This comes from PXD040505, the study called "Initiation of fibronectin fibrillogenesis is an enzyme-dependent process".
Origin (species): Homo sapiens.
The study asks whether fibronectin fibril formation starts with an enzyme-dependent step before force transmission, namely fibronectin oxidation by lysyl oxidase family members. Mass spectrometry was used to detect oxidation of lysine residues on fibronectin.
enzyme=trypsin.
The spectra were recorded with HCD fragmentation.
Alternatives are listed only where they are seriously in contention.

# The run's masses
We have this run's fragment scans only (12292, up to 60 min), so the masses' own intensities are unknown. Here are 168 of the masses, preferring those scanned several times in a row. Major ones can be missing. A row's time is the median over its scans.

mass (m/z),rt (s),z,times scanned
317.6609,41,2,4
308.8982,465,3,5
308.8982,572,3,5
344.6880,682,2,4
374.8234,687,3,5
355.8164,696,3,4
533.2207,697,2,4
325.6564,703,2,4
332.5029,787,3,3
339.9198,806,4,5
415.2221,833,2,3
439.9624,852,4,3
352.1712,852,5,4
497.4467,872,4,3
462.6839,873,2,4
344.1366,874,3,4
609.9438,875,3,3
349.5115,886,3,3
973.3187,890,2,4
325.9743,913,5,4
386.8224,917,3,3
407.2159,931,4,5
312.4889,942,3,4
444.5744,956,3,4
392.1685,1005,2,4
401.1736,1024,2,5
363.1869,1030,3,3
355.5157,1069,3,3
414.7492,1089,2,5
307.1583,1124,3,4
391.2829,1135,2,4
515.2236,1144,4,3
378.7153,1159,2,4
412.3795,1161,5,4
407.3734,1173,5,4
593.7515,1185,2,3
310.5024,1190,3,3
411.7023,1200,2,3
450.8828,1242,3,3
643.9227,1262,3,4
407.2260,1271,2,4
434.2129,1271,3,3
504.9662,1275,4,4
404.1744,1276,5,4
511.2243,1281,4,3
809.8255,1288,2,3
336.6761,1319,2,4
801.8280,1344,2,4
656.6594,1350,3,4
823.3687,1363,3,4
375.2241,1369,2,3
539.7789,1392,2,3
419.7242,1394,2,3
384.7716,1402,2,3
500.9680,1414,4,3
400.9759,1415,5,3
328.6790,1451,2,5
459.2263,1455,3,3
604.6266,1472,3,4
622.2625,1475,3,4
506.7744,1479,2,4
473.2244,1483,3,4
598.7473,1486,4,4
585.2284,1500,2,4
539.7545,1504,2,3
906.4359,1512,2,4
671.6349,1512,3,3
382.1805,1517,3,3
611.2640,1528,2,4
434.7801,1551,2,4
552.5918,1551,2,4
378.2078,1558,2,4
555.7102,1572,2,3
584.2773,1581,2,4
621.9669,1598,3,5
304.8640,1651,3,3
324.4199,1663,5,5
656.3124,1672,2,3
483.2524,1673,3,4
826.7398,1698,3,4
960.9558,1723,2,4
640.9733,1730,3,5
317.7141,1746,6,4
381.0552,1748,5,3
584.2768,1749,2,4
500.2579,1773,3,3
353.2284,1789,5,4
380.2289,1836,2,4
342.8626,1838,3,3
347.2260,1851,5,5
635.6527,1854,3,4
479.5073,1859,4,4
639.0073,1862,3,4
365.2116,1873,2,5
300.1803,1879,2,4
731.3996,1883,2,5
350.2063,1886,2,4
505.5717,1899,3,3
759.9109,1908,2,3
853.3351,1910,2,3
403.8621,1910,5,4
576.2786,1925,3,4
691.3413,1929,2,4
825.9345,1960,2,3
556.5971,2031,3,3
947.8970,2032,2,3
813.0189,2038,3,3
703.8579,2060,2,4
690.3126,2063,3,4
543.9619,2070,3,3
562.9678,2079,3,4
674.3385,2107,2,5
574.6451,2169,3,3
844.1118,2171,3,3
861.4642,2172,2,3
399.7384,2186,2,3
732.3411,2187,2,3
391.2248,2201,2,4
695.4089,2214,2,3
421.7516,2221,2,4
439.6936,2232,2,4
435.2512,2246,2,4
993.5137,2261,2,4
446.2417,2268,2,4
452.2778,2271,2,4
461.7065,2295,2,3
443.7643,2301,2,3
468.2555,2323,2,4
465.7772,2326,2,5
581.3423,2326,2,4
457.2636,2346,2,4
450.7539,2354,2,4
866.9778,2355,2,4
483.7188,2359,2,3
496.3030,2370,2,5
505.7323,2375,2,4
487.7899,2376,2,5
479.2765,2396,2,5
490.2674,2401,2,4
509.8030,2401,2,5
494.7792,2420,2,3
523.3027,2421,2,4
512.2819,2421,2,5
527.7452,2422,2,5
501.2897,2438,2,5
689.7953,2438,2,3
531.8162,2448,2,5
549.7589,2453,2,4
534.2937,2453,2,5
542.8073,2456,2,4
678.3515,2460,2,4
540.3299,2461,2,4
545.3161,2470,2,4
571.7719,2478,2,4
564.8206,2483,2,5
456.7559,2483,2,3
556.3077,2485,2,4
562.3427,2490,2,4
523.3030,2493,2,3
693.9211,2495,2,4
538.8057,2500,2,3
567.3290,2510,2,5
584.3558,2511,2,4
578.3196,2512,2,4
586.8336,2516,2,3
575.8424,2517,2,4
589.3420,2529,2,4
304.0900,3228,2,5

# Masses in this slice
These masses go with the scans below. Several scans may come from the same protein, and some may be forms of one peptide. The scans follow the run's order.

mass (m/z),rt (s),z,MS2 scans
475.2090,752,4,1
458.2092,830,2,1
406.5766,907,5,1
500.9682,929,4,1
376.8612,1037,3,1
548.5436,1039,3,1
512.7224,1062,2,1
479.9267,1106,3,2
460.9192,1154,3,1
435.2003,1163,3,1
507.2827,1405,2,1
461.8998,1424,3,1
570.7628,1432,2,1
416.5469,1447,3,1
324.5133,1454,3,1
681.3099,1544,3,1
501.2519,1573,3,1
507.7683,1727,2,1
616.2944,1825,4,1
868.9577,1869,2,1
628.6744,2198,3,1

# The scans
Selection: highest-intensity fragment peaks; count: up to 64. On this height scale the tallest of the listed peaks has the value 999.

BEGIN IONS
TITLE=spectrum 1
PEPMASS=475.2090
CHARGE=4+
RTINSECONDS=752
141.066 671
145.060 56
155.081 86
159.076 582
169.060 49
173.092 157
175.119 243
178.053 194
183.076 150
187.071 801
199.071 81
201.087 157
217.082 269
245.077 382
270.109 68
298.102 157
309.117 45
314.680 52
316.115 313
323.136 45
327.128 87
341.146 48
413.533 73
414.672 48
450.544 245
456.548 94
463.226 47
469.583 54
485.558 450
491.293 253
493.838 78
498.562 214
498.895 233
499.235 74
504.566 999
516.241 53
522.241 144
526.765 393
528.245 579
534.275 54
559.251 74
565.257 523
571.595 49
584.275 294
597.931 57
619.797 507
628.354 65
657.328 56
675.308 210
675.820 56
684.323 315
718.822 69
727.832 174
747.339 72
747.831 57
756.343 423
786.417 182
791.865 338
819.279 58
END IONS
Assignment: ADEAGSEADHEGTHSTKR - almost certain, 99%
From: Fibrinogen alpha chain (FGA, P02671)
Peak annotations:
y14+++ 504.566
b2 187.071
a2 159.076
y15+++ 528.245
y11++ 619.797
y13+++ 485.558
y14++ 756.343
y9++ 526.765
internal-DE 245.077
y15++ 791.865
y12++ 684.323
b3 316.115
y10++ 584.275
internal-SE 217.082
y4 491.293
y1 175.119
y12-H2O++ 675.308
y7 786.417
y13++ 727.832
internal-EA 201.087
internal-EA-CO 173.092
b3-H2O 298.102
internal-EA-H2O 183.076
y12+++ 456.548
internal-SE-H2O 199.071
y11+++ 413.533
y14-H2O++ 747.339
y13-H2O++ 718.822
y5 628.354
y14-NH3++ 747.831
internal-GS 145.060
y5++ 314.680
b2-H2O 169.060

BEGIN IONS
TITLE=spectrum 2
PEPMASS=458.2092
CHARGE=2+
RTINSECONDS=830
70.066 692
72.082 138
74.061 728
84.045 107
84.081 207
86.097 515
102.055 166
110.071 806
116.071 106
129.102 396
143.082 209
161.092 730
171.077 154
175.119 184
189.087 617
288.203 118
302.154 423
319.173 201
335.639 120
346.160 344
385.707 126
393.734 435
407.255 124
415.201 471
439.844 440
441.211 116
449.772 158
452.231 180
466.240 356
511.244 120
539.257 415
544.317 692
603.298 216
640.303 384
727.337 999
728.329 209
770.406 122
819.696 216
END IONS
Assignment: TSSTSYNR - almost certain, 99%
From: Fibrinogen alpha chain (FGA, P02671)
Peak annotations:
y6 727.337
a2 161.092
a1 74.061
b2 189.087
y4 539.257
y5 640.303
y1 175.119
b2-H2O 171.077

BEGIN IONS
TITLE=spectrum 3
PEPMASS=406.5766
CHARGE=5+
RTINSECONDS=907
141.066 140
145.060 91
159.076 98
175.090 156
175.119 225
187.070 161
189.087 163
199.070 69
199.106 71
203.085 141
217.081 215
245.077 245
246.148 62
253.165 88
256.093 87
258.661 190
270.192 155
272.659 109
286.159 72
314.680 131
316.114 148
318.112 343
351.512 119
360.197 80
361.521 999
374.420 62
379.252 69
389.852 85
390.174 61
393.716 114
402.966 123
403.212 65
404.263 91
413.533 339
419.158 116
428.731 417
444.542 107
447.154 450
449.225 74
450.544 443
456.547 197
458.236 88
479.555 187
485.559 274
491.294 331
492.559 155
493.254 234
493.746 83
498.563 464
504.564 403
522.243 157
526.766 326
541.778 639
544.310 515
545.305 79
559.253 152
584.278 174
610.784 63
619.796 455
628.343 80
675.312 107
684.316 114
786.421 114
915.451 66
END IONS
Against scan 1, this peptide measures about 131.04 Da heavier. Shared peaks include scan 1's y9++, y10++, y11++, y11+++, y12++, y12+++, y13+++ and y14+++. Moved by the same mass: that scan's b2 to 318.112 (b3 here), b3 to 447.154 (b4 here).
Assignment: MADEAGSEADHEGTHSTKR - almost certain, 99%
From: Fibrinogen alpha chain (FGA, P02671)
Peak annotations:
y11++ 619.796
b4 447.154
y14+++ 504.564
b3 318.112
y11+++ 413.533
y4 491.294
y9++ 526.766
y13+++ 485.559
internal-DE 245.077
y1 175.119
internal-SE 217.081
y12+++ 456.547
y10++ 584.278
internal-ST 189.087
internal-AD 187.070
a2 175.090
internal-ADE 316.114
b2 203.085
internal-GT-H2O 141.066
y5++ 314.680
y9+++ 351.512
a4 419.158
y7 786.421
y12++ 684.316
y7++ 393.716
y12-H2O++ 675.312
internal-GT 159.076
internal-GS 145.060
y3 404.263
y8++ 458.236
y10+++ 389.852
y8-H2O++ 449.225
internal-SE-H2O 199.070
y11-H2O++ 610.784
y4++ 246.148

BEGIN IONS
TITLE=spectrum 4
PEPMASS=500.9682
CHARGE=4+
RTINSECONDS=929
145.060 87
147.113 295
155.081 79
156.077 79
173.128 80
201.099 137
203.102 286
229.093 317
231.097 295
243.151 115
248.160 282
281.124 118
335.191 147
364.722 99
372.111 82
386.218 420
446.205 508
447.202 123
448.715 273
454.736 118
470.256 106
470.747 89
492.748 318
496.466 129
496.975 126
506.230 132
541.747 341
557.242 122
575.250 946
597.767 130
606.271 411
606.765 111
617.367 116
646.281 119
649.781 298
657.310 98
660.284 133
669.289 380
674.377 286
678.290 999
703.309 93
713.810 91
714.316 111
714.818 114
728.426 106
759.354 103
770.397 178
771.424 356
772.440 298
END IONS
Assignment: KMADEAGSEADHEGTHSTK - almost certain, 99%
From: Fibrinogen alpha chain (FGA, P02671)
Peak annotations:
y13++ 678.290
b5 575.250
b4 446.205
y11++ 606.271
y13-H2O++ 669.289
y10++ 541.747
y12++ 649.781
y1 147.113
y2 248.160
y8++ 448.715
y3 335.191
y9++ 506.230
p-H2O++++ 496.466
b5-H2O 557.242
b6 646.281
y14++ iso2 714.818
y14++ iso1 714.316
y7 759.354
b7 703.309
y14++ 713.810
internal-GS 145.060

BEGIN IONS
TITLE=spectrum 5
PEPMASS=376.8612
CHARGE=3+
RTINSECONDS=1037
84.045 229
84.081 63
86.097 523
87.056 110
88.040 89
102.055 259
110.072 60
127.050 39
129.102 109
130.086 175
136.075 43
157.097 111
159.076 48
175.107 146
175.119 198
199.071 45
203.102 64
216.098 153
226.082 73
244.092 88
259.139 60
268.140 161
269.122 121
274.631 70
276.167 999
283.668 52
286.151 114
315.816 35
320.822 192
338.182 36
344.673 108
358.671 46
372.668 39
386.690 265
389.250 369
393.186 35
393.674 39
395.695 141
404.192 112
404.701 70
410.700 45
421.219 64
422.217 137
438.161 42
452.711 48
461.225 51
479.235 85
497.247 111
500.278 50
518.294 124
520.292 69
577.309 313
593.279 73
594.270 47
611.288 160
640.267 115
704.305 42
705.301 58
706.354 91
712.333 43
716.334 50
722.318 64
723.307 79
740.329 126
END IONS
Assignment: ERPGGNEITR - almost certain, 99%
From: Fibrinogen alpha chain (FGA, P02671)
Peak annotations:
y2 276.167
immonium L/I 86.097
y3 389.250
a1 102.055
immonium E-H2O 84.045
y1 175.119
b2-H2O 268.140
b6 611.288
internal-NE-CO 216.098
y8++ 422.217
b7 740.329
y4 518.294
b2-NH3 269.122
b2 286.151
b5 497.247
immonium N 87.056
internal-NE 244.092
b5-H2O 479.235
b7-NH3 723.307
b6-H2O 593.279
internal-NE-H2O 226.082
b7-H2O 722.318
y2-NH3 259.139
a7 712.333

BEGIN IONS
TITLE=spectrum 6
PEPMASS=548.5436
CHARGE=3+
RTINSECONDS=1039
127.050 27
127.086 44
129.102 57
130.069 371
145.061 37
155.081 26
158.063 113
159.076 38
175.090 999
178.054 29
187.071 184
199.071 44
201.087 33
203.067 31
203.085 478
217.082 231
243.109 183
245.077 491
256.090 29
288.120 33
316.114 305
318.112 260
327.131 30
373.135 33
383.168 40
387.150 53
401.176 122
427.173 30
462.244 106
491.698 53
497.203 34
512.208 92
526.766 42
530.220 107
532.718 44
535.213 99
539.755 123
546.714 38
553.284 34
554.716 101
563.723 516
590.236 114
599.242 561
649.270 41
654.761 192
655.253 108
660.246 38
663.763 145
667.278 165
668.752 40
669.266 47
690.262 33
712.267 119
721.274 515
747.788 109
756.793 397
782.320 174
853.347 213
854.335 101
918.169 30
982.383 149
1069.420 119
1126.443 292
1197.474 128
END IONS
Relative to scan 3, this peptide measures about 385.24 Da lighter. Shared peaks include that scan's b2 and b3. Shifted by that mass, divided by the ion's charge: scan 3's y7 to 401.176 (y4 here), y11++ to 427.173 (y8++ here), y12++ to 491.698 (y9++ here).
Assignment: MADEAGSEADHEGTHS - almost certain, 99%
From: Fibrinogen alpha chain (FGA, P02671)
Peak annotations:
a2 175.090
y12++ 599.242
y11++ 563.723
y14++ 721.274
internal-DE 245.077
b2 203.085
y15++ 756.793
internal-ADE 316.114
y11 1126.443
b3 318.112
internal-SE 217.082
y8 853.347
y13-H2O++ 654.761
internal-AD 187.071
y2 243.109
y6 667.278
y9 982.383
y13++ 663.763
y12 1197.474
y4 401.176
y10 1069.420
y14-H2O++ 712.267
y12-H2O++ 590.236
y15-H2O++ 747.788
y5 530.220
y11-H2O++ 554.716
y10++ 535.213
y5-H2O 512.208
internal-ADEA 387.150
y9++ 491.698
internal-SE-H2O 199.071
y6-H2O 649.270
y4-H2O 383.168
internal-GT 159.076
internal-GS 145.061
internal-DEAG 373.135
internal-EA 201.087
internal-SEA 288.120
y8++ 427.173
internal-GS-H2O 127.050

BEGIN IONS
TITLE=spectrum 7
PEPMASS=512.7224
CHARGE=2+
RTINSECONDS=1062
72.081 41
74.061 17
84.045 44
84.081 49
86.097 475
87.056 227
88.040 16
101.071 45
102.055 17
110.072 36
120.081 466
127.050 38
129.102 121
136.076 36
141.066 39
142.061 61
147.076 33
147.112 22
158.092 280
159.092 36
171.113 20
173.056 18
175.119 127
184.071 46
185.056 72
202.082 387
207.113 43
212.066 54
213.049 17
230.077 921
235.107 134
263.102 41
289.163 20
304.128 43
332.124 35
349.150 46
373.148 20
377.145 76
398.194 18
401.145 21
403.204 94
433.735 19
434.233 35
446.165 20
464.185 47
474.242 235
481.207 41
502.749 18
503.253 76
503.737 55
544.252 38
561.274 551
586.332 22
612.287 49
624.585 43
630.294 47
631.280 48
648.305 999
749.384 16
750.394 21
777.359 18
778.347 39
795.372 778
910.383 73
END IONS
Assignment: [+57.0215]-GDFSSANNR - about even, 50%; or GD[+57.0215]FSSANNR - less likely, 25%
From: Fibrinogen alpha chain (FGA, P02671), if the peptide is right
Peak annotations, assuming the first:
y6 648.305
b2 230.077
y7 795.372
y5 561.274
immonium F 120.081
a2 202.082
y1-NH3 158.092
y4 474.242
a1 87.056
internal-FS 235.107
y1 175.119
y3 403.204
b3 377.145
b2-H2O 212.066
y6-NH3 631.280
y6-H2O 630.294
a3 349.150
internal-FS-CO 207.113
internal-DF 263.102
y7-NH3 778.347
y5-NH3 544.252
y2 289.163
b4-H2O 446.165
y7++ 398.194
y7-H2O 777.359
immonium D 88.040

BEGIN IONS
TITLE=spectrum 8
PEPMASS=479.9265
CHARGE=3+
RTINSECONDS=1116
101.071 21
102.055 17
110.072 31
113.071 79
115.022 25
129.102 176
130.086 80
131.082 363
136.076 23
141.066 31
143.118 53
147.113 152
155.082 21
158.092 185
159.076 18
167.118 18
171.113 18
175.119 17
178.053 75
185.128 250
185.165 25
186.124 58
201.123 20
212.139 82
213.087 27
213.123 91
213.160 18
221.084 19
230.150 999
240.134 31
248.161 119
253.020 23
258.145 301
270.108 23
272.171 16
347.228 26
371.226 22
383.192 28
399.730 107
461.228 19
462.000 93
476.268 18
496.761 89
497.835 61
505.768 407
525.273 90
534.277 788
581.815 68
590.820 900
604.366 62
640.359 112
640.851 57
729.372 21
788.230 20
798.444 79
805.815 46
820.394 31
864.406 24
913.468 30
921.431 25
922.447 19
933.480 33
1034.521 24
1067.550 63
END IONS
Assignment: [+57.0215]-TVIGPDGHKEVTK - highly likely, 85%
From: Fibrinogen alpha chain (FGA, P02671)
Peak annotations:
a2 230.150
y11++ 590.820
y10++ 534.277
y9++ 505.768
a1 131.082
b2 258.145
y1-H2O 129.102
y1 147.113
y2 248.161
y12++ 640.359
y7++ 399.730
y10-H2O++ 525.273
y9-H2O++ 496.761
y1-NH3 130.086
y7 798.444
y11-H2O++ 581.815
y10 1067.550
y5 604.366
internal-IG-CO 143.118
immonium H 110.072
b2-H2O 240.134
y8 913.468
internal-IGPD 383.192
internal-PD 213.087
y3 347.228
internal-VI-CO 185.165
internal-GPD 270.108
b3 371.226
internal-GP 155.082
internal-VT 201.123
y4 476.268
internal-VI 213.160
b1 159.076
internal-IG 171.113
immonium E 102.055

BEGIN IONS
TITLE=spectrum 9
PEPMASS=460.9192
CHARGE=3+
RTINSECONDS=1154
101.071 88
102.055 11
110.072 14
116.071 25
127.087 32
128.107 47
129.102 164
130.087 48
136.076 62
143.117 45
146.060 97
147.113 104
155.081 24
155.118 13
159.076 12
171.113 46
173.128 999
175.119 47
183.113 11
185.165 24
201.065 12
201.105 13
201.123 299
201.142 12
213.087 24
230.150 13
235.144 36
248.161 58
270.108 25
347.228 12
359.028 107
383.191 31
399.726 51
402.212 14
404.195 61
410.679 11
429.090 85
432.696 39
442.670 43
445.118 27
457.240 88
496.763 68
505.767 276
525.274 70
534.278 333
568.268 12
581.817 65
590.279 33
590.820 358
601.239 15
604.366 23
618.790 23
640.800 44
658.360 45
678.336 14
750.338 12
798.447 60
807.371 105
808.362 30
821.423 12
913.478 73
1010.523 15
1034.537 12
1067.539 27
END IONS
Compared with scan 8, this peptide measures about 57.02 Da lighter. Shared peaks include scan 8's y5, y7, y7++, y8, y9++, y10, y10++ and y11++. Shifted by that mass: scan 8's b2 to 201.123.
Assignment: TVIGPDGHKEVTK - almost certain, 99%
From: Fibrinogen alpha chain (FGA, P02671)
Peak annotations:
a2 173.128
y11++ 590.820
y10++ 534.278
b2 201.123
y9++ 505.767
y1-H2O 129.102
y1 147.113
y8++ 457.240
y8 913.478
y10-H2O++ 525.274
y9-H2O++ 496.763
y11-H2O++ 581.817
y7 798.447
y2 248.161
y7++ 399.726
y1-NH3 130.087
internal-IG 171.113
internal-IG-CO 143.117
internal-GP-CO 127.087
internal-IGPD 383.191
y10 1067.539
y2-NH3++ 116.071
internal-GPD 270.108
internal-GP 155.081
internal-PD 213.087
y5 604.366
y9 1010.523
immonium H 110.072
y2-H2O 230.150
y3 347.228
b2-H2O 183.113
immonium E 102.055

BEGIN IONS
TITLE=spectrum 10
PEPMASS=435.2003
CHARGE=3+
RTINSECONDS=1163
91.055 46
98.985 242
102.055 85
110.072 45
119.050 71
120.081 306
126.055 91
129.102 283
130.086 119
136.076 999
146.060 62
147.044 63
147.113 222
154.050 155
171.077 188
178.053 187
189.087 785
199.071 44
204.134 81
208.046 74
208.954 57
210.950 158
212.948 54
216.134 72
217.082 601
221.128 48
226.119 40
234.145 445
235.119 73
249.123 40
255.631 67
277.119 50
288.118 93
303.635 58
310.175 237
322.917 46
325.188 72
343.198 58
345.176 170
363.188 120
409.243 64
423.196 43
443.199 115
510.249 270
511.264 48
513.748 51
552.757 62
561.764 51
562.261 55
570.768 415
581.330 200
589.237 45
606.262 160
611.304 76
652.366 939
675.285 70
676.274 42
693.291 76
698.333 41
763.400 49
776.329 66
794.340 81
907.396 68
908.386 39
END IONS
Assignment: YNRGDSTFESK - almost certain, 99%
From: Fibrinogen alpha chain (FGA, P02671)
Peak annotations:
immonium Y 136.076
internal-ST 189.087
internal-ES 217.082
y2 234.145
y10++ 570.768
immonium F 120.081
y1-H2O 129.102
y1 147.113
internal-ST-H2O 171.077
y3-H2O 345.176
b5 606.262
y3 363.188
y1-NH3 130.086
internal-NRGD 443.199
immonium E 102.055
b7 794.340
y5 611.304
b6 693.291
y2-H2O 216.134
b6-H2O 675.285
y4++ 255.631
b7-H2O 776.329
b5++ 303.635
y10-H2O++ iso1 562.261
y9++ 513.748
y10-H2O++ 561.764
internal-FE 277.119
internal-TF-CO 221.128
b5-NH3 589.237
internal-ES-H2O 199.071
b6-NH3 676.274
y6 698.333
internal-TF 249.123

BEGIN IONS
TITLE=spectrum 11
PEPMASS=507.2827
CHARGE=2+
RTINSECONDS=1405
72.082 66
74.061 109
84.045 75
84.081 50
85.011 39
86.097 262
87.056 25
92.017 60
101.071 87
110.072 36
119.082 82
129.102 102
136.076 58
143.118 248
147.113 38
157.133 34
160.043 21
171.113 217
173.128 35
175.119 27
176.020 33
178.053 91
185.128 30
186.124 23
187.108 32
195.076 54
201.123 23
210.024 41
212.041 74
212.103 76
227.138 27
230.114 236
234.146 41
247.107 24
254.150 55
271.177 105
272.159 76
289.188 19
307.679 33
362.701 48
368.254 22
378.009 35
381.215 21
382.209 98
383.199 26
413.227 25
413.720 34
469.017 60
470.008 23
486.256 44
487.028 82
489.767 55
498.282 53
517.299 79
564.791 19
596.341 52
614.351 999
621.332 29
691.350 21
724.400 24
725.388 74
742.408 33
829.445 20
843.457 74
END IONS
Assignment: GLTQPPSVSK - almost certain, 99%
From: Immunoglobulin lambda variable 10-54 (IGLV10-54, A0A075B6I4)
Peak annotations:
y6 614.351
immonium L/I 86.097
a2 143.118
internal-TQ 230.114
b2 171.113
immonium T 74.061
y1-H2O 129.102
b4-H2O 382.209
immonium Q 101.071
y5 517.299
b3 272.159
internal-TQ-H2O 212.103
immonium Q-NH3 84.045
y7-NH3 725.388
y8 843.457
immonium V 72.082
b3-H2O 254.150
p-H2O++ 498.282
y6-H2O 596.341
immonium K-NH3 84.081
y7-H2O++ 362.701
y2 234.146
y1 147.113
y8-NH3++ 413.720
y6++ 307.679
y7 742.408
internal-SV 187.108
y8-H2O++ 413.227
y7-H2O 724.400
internal-PPSV 381.215

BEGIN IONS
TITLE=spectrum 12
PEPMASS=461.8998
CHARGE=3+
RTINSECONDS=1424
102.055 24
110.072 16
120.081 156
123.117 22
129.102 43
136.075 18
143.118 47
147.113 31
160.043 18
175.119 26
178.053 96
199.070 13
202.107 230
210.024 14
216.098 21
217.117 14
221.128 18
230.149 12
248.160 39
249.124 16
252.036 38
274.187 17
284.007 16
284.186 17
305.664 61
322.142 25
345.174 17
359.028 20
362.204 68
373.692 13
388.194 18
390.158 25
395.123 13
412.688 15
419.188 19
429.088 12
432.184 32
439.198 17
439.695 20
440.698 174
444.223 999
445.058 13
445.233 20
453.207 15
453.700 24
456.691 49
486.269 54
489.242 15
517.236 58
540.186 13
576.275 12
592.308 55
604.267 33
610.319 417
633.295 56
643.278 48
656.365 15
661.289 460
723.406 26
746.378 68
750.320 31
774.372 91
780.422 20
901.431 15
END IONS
Assignment: SRGSESGIFTNTK - almost certain, 99%
From: Fibrinogen alpha chain (FGA, P02671)
Peak annotations:
b7 661.289
y5 610.319
immonium F 120.081
b8 774.372
y3 362.204
a8 746.378
y5++ 305.664
b5 517.236
a7 633.295
y5-H2O 592.308
b7-H2O 643.278
y1-H2O 129.102
y2 248.160
b6 604.267
y1 147.113
y6 723.406
b7-H2O++ 322.142
immonium E 102.055
internal-TN 216.098
y7 780.422
b4 388.194
internal-FT-CO 221.128
y3-NH3 345.174
internal-FT 249.124
a5 489.242
a6 576.275
y2-H2O 230.149

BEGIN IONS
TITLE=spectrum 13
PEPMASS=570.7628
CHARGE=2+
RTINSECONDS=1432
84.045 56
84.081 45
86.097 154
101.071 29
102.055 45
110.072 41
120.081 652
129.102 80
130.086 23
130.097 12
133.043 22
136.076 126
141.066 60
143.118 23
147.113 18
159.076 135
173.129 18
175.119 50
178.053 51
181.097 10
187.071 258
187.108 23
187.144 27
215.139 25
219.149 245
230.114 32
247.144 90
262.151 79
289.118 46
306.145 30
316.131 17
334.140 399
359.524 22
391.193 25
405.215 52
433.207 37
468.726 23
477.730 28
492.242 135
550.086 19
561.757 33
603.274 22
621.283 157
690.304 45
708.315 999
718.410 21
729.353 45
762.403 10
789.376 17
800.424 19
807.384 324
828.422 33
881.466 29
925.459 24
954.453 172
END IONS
Assignment: GEFVSETESR - almost certain, 99%
From: Fibrinogen alpha chain (FGA, P02671)
Peak annotations:
y6 708.315
immonium F 120.081
b3 334.140
y7 807.384
b2 187.071
internal-FV-CO 219.149
y8 954.453
y5 621.283
a2 159.076
y4 492.242
internal-FV 247.144
y2 262.151
immonium E-H2O 84.045
a4 405.215
y1 175.119
y6-H2O 690.304
immonium E 102.055
b4 433.207
p-H2O++ 561.757
a3 306.145
y8++ 477.730
y3 391.193
internal-VS 187.108
y8-H2O++ 468.726
y5-H2O 603.274
b3-H2O 316.131
y7-H2O 789.376

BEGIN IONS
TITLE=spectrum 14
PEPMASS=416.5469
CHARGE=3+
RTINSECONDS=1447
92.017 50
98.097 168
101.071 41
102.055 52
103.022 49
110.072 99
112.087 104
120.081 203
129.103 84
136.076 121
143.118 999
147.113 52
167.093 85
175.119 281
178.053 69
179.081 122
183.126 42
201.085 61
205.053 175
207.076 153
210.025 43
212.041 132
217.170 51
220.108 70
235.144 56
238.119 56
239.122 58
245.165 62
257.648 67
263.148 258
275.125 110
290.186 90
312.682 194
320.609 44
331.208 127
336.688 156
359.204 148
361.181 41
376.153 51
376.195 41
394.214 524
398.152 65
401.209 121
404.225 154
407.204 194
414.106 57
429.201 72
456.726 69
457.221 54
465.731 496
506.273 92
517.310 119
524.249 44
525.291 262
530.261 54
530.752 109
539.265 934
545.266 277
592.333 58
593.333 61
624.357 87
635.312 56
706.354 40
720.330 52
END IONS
Assignment: HHPGIAEFPSR - highly likely, 90%
From: Fibrinogen alpha chain (FGA, P02671)
Peak annotations:
y1 175.119
immonium F 120.081
y3 359.204
b2 275.125
immonium R-NH3 112.087
immonium H 110.072
y4 506.273
b4 429.201
y5 635.312
immonium E 102.055
y6 706.354

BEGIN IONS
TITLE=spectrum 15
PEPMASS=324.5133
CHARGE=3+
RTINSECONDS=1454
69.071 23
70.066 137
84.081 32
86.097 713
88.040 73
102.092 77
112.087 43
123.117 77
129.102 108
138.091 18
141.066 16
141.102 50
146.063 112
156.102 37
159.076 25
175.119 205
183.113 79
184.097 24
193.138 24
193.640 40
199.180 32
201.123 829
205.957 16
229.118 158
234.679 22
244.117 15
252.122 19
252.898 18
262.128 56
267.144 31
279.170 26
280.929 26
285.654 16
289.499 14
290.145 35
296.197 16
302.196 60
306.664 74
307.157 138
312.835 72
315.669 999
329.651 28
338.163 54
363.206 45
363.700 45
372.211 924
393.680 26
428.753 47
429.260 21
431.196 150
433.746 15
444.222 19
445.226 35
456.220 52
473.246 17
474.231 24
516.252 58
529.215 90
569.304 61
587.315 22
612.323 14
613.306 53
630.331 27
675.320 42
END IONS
Assignment: DLLPSRDR - almost certain, 99%
From: Fibrinogen alpha chain (FGA, P02671)
Peak annotations:
y5++ 315.669
y6++ 372.211
a2 201.123
immonium L/I 86.097
y1 175.119
b2 229.118
y5-NH3++ 307.157
immonium P 70.066
y5-H2O++ 306.664
a1 88.040
y4-NH3 516.252
y5-NH3 613.306
internal-PSRD 456.220
y7++ 428.753
y6-H2O++ 363.206
y6-NH3++ 363.700
immonium R-NH3 112.087
y2 290.145
y4++ 267.144
y5 630.331
y5-H2O 612.323

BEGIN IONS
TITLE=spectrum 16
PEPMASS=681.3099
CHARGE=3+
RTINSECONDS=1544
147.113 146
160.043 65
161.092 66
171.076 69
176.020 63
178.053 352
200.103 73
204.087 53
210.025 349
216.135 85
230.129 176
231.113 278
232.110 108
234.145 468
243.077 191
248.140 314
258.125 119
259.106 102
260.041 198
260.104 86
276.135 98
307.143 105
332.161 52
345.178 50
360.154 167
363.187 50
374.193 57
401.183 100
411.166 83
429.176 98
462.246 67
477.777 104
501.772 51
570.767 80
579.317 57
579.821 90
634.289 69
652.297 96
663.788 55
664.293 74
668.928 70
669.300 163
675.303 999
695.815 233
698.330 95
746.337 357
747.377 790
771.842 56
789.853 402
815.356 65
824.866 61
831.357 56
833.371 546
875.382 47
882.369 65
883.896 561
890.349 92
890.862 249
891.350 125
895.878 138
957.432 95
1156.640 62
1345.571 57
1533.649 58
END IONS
Relative to scan 10, the neutral mass is about 738.33 Da heavier. Shared peaks include that scan's y1, y2, y3, y6 and y10++.
Assignment: QFTSSTSYNRGDSTFESK - almost certain, 99%
From: Fibrinogen alpha chain (FGA, P02671)
Peak annotations:
p-H2O+++ 675.303
y16++ 883.896
y15++ 833.371
y2 234.145
y14++ 789.853
y13++ 746.337
a2 248.140
y12++ 695.815
b3-NH3 360.154
y1 147.113
b16-H2O++ 895.878
b2-H2O 258.125
b2-NH3 259.106
b2 276.135
b6 652.297
y6 698.330
y17++ 957.432
y2-H2O 216.135
y10++ 570.767
b12-H2O++ iso1 664.293
b6-H2O 634.289
y15-NH3++ 824.866
b15-H2O++ 831.357
b12-H2O++ 663.788
y3 363.187
y3-H2O 345.178
y16-NH3++ 875.382

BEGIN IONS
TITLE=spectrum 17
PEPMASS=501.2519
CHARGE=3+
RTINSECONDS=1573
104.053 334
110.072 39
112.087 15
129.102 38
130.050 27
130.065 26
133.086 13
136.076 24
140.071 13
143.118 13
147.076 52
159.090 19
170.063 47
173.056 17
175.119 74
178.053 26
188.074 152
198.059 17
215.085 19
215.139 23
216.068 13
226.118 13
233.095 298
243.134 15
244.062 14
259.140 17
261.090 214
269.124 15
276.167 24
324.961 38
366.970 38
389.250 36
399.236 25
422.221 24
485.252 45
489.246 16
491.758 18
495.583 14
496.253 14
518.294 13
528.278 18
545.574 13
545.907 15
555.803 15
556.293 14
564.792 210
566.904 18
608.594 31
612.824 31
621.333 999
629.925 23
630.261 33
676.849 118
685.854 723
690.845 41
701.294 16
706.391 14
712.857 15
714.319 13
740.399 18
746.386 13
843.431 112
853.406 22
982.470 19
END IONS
Against scan 5, the neutral mass is about 373.17 Da heavier. Shared peaks include that scan's y1, y2, y3, y4 and y8++.
Assignment: MELERPGGNEITR - almost certain, 99%
From: Fibrinogen alpha chain (FGA, P02671)
Peak annotations:
y11++ 621.333
y12++ 685.854
immonium M 104.053
a2 233.095
b2 261.090
y10++ 564.792
y12-H2O++ 676.849
y8 843.431
y1 175.119
y3 389.250
y11-NH3++ 612.824
internal-LER 399.236
y8++ 422.221
y2 276.167
internal-IT 215.139
y9-NH3++ 491.758
internal-ELER 528.278
y2-NH3 259.140
immonium R-NH3 112.087
internal-EL 243.134
y7 746.386
y4 518.294

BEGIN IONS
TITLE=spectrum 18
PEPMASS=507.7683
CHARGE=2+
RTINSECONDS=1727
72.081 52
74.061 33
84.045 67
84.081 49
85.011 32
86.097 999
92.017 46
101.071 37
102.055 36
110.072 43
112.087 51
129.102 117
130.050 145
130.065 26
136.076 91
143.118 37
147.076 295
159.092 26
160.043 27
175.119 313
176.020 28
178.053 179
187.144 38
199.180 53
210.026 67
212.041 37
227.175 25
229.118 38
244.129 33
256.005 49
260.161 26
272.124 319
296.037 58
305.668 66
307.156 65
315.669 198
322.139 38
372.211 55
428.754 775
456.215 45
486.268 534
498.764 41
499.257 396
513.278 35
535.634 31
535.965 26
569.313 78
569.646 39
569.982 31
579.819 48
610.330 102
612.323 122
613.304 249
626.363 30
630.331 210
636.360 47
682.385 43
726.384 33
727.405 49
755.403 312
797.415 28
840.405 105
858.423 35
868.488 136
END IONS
Relative to scan 15, this peptide measures about 43.00 Da heavier. Shared peaks include that scan's y1, y5, y5++, y6++ and y7++. Moved by the same mass: scan 15's b2 to 272.124.
Assignment: [+43.0058]-DLLPSRDR - highly likely, 85%
From: Fibrinogen alpha chain (FGA, P02671)
Peak annotations:
immonium L/I 86.097
y7++ 428.754
p-NH3++ 499.257
b2 272.124
y1 175.119
y5-NH3 613.304
y5 630.331
y5++ 315.669
y5-H2O 612.323
y5-NH3++ 307.156
y6++ 372.211
internal-LL-CO 199.180
immonium R-NH3 112.087
p-H2O++ 498.764
y6-NH3 726.384
a2 244.129
internal-LL 227.175

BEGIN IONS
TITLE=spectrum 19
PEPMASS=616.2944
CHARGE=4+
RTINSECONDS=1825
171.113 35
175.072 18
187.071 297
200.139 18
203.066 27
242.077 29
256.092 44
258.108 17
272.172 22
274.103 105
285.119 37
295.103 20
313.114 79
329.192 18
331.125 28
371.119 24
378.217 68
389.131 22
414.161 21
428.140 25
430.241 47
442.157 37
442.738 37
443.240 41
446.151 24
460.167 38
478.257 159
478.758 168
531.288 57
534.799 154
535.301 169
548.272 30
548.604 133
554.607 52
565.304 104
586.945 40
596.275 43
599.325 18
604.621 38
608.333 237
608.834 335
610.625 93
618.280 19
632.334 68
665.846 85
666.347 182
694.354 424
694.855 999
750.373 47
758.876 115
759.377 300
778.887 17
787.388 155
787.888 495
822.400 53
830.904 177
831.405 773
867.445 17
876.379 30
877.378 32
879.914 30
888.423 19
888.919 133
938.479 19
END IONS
Assignment: VGTAWTADSGEGDFLAEGGGVRGPR - almost certain, 99%
From: Fibrinogen alpha chain (FGA, P02671)
Peak annotations:
y14++ 694.354
y12++ iso1 608.834
y12++ 608.333
y17++ 830.904
y11++ iso1 535.301
y10++ iso1 478.758
y10++ 478.257
y16++ 787.388
y11++ 534.799
y15++ 758.876
internal-ADS 274.103
y13++ 665.846
y8++ 378.217
internal-ADS-H2O 256.092
y9++ iso1 443.240
y9++ 442.738
internal-ADSG 331.125
internal-DSGE 389.131
y2 272.172
y18++ 888.423
y10-NH3 938.479
y3 329.192
y12-H2O++ 599.325
internal-AEG 258.108
y9-NH3 867.445

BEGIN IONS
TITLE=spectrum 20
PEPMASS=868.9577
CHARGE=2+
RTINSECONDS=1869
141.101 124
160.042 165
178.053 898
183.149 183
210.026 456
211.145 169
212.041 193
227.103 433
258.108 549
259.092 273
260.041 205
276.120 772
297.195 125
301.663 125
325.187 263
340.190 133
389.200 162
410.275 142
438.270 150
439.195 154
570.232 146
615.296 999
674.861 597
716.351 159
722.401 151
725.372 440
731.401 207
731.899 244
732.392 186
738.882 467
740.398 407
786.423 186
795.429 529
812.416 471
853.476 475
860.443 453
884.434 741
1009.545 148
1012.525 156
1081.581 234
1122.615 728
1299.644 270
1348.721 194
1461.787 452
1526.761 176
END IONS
Assignment: IPGGLSEAKPATPEIQE - almost certain, 99%
From: Cystatin-A (CSTA, P01040)
Peak annotations:
y5 615.296
y2 276.120
y8 884.434
b12 1122.615
b14++ 674.861
y2-H2O 258.108
b16++ 795.429
b9 853.476
y16++ 812.416
p-NH3++ 860.443
b15 1461.787
b8 725.372
internal-PE 227.103
y2-NH3 259.092
y12 1299.644
b4 325.187
b15++ iso1 731.899
b15++ 731.401
b14 1348.721
b16-H2O++ 786.423
a2 183.149
y15 1526.761
b2 211.145
y3 389.200
y6 716.351
y9 1012.525
b15-H2O++ 722.401
b5 438.270
a5 410.275
a4 297.195

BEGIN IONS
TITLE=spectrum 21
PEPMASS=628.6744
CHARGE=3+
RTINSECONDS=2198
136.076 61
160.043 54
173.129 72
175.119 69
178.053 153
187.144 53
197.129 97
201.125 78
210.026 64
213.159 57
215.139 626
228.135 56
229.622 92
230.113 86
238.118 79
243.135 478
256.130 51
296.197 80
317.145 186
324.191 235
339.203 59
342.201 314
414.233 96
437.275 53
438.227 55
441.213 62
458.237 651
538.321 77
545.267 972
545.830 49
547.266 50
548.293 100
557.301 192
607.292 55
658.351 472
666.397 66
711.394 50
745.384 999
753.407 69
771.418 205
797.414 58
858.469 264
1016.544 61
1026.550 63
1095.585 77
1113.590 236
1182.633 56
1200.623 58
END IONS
Assignment: EIVLTQSPGTLSLSPGER - almost certain, 99%
From: Immunoglobulin kappa variable 3-20 (IGKV3-20, P01619)
Peak annotations:
y7 745.384
y5 545.267
y4 458.237
a2 215.139
b2 243.135
y6 658.351
b3 342.201
y8 858.469
y11 1113.590
b3-H2O 324.191
b7 771.418
y11++ 557.301
internal-TQS 317.145
y11-H2O++ 548.293
y4++ 229.622
internal-TQ 230.113
internal-PGT-H2O 238.118
internal-LS 201.125
y11-H2O 1095.585
b5-H2O 538.321
internal-LS-CO 173.129
y1 175.119
b7-H2O 753.407
b10 1026.550
y4-NH3 441.213
y10 1016.544
y12 1200.623
internal-IV 213.159
b4-H2O 437.275
internal-PGT 256.130

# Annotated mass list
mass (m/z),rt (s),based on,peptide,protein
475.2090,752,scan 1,ADEAGSEADHEGTHSTKR,FGA
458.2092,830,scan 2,TSSTSYNR,FGA
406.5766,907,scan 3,MADEAGSEADHEGTHSTKR,FGA
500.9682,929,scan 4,KMADEAGSEADHEGTHSTK,FGA
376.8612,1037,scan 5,ERPGGNEITR,FGA
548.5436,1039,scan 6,MADEAGSEADHEGTHS,FGA
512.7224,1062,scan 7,[+57.0215]-GDFSSANNR (only a guess),"FGA, if the peptide is right"
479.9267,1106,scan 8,[+57.0215]-TVIGPDGHKEVTK,FGA
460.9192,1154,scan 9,TVIGPDGHKEVTK,FGA
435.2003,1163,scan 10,YNRGDSTFESK,FGA
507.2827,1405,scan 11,GLTQPPSVSK,IGLV10-54
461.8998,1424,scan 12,SRGSESGIFTNTK,FGA
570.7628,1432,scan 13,GEFVSETESR,FGA
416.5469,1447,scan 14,HHPGIAEFPSR,FGA
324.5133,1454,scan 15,DLLPSRDR,FGA
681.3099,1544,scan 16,QFTSSTSYNRGDSTFESK,FGA
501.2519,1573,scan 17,MELERPGGNEITR,FGA
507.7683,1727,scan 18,[+43.0058]-DLLPSRDR,FGA
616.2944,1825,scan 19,VGTAWTADSGEGDFLAEGGGVRGPR,FGA
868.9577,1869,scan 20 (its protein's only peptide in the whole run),IPGGLSEAKPATPEIQE,CSTA (rests on one peptide)
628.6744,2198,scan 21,EIVLTQSPGTLSLSPGER,IGKV3-20

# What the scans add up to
- Scans 1, 2, 3, 4, 5, 6, 8, 9, 10, 12, 13, 14, 15, 16, 17, 18 and 19: 15 peptides of Fibrinogen alpha chain (FGA, P02671). These scans cover residues 14-38, 211-218, 259-271, 468-480, 538-558, 563-573, 582-599 and 602-621 of its 866 residues. Scan 7 may belong here too.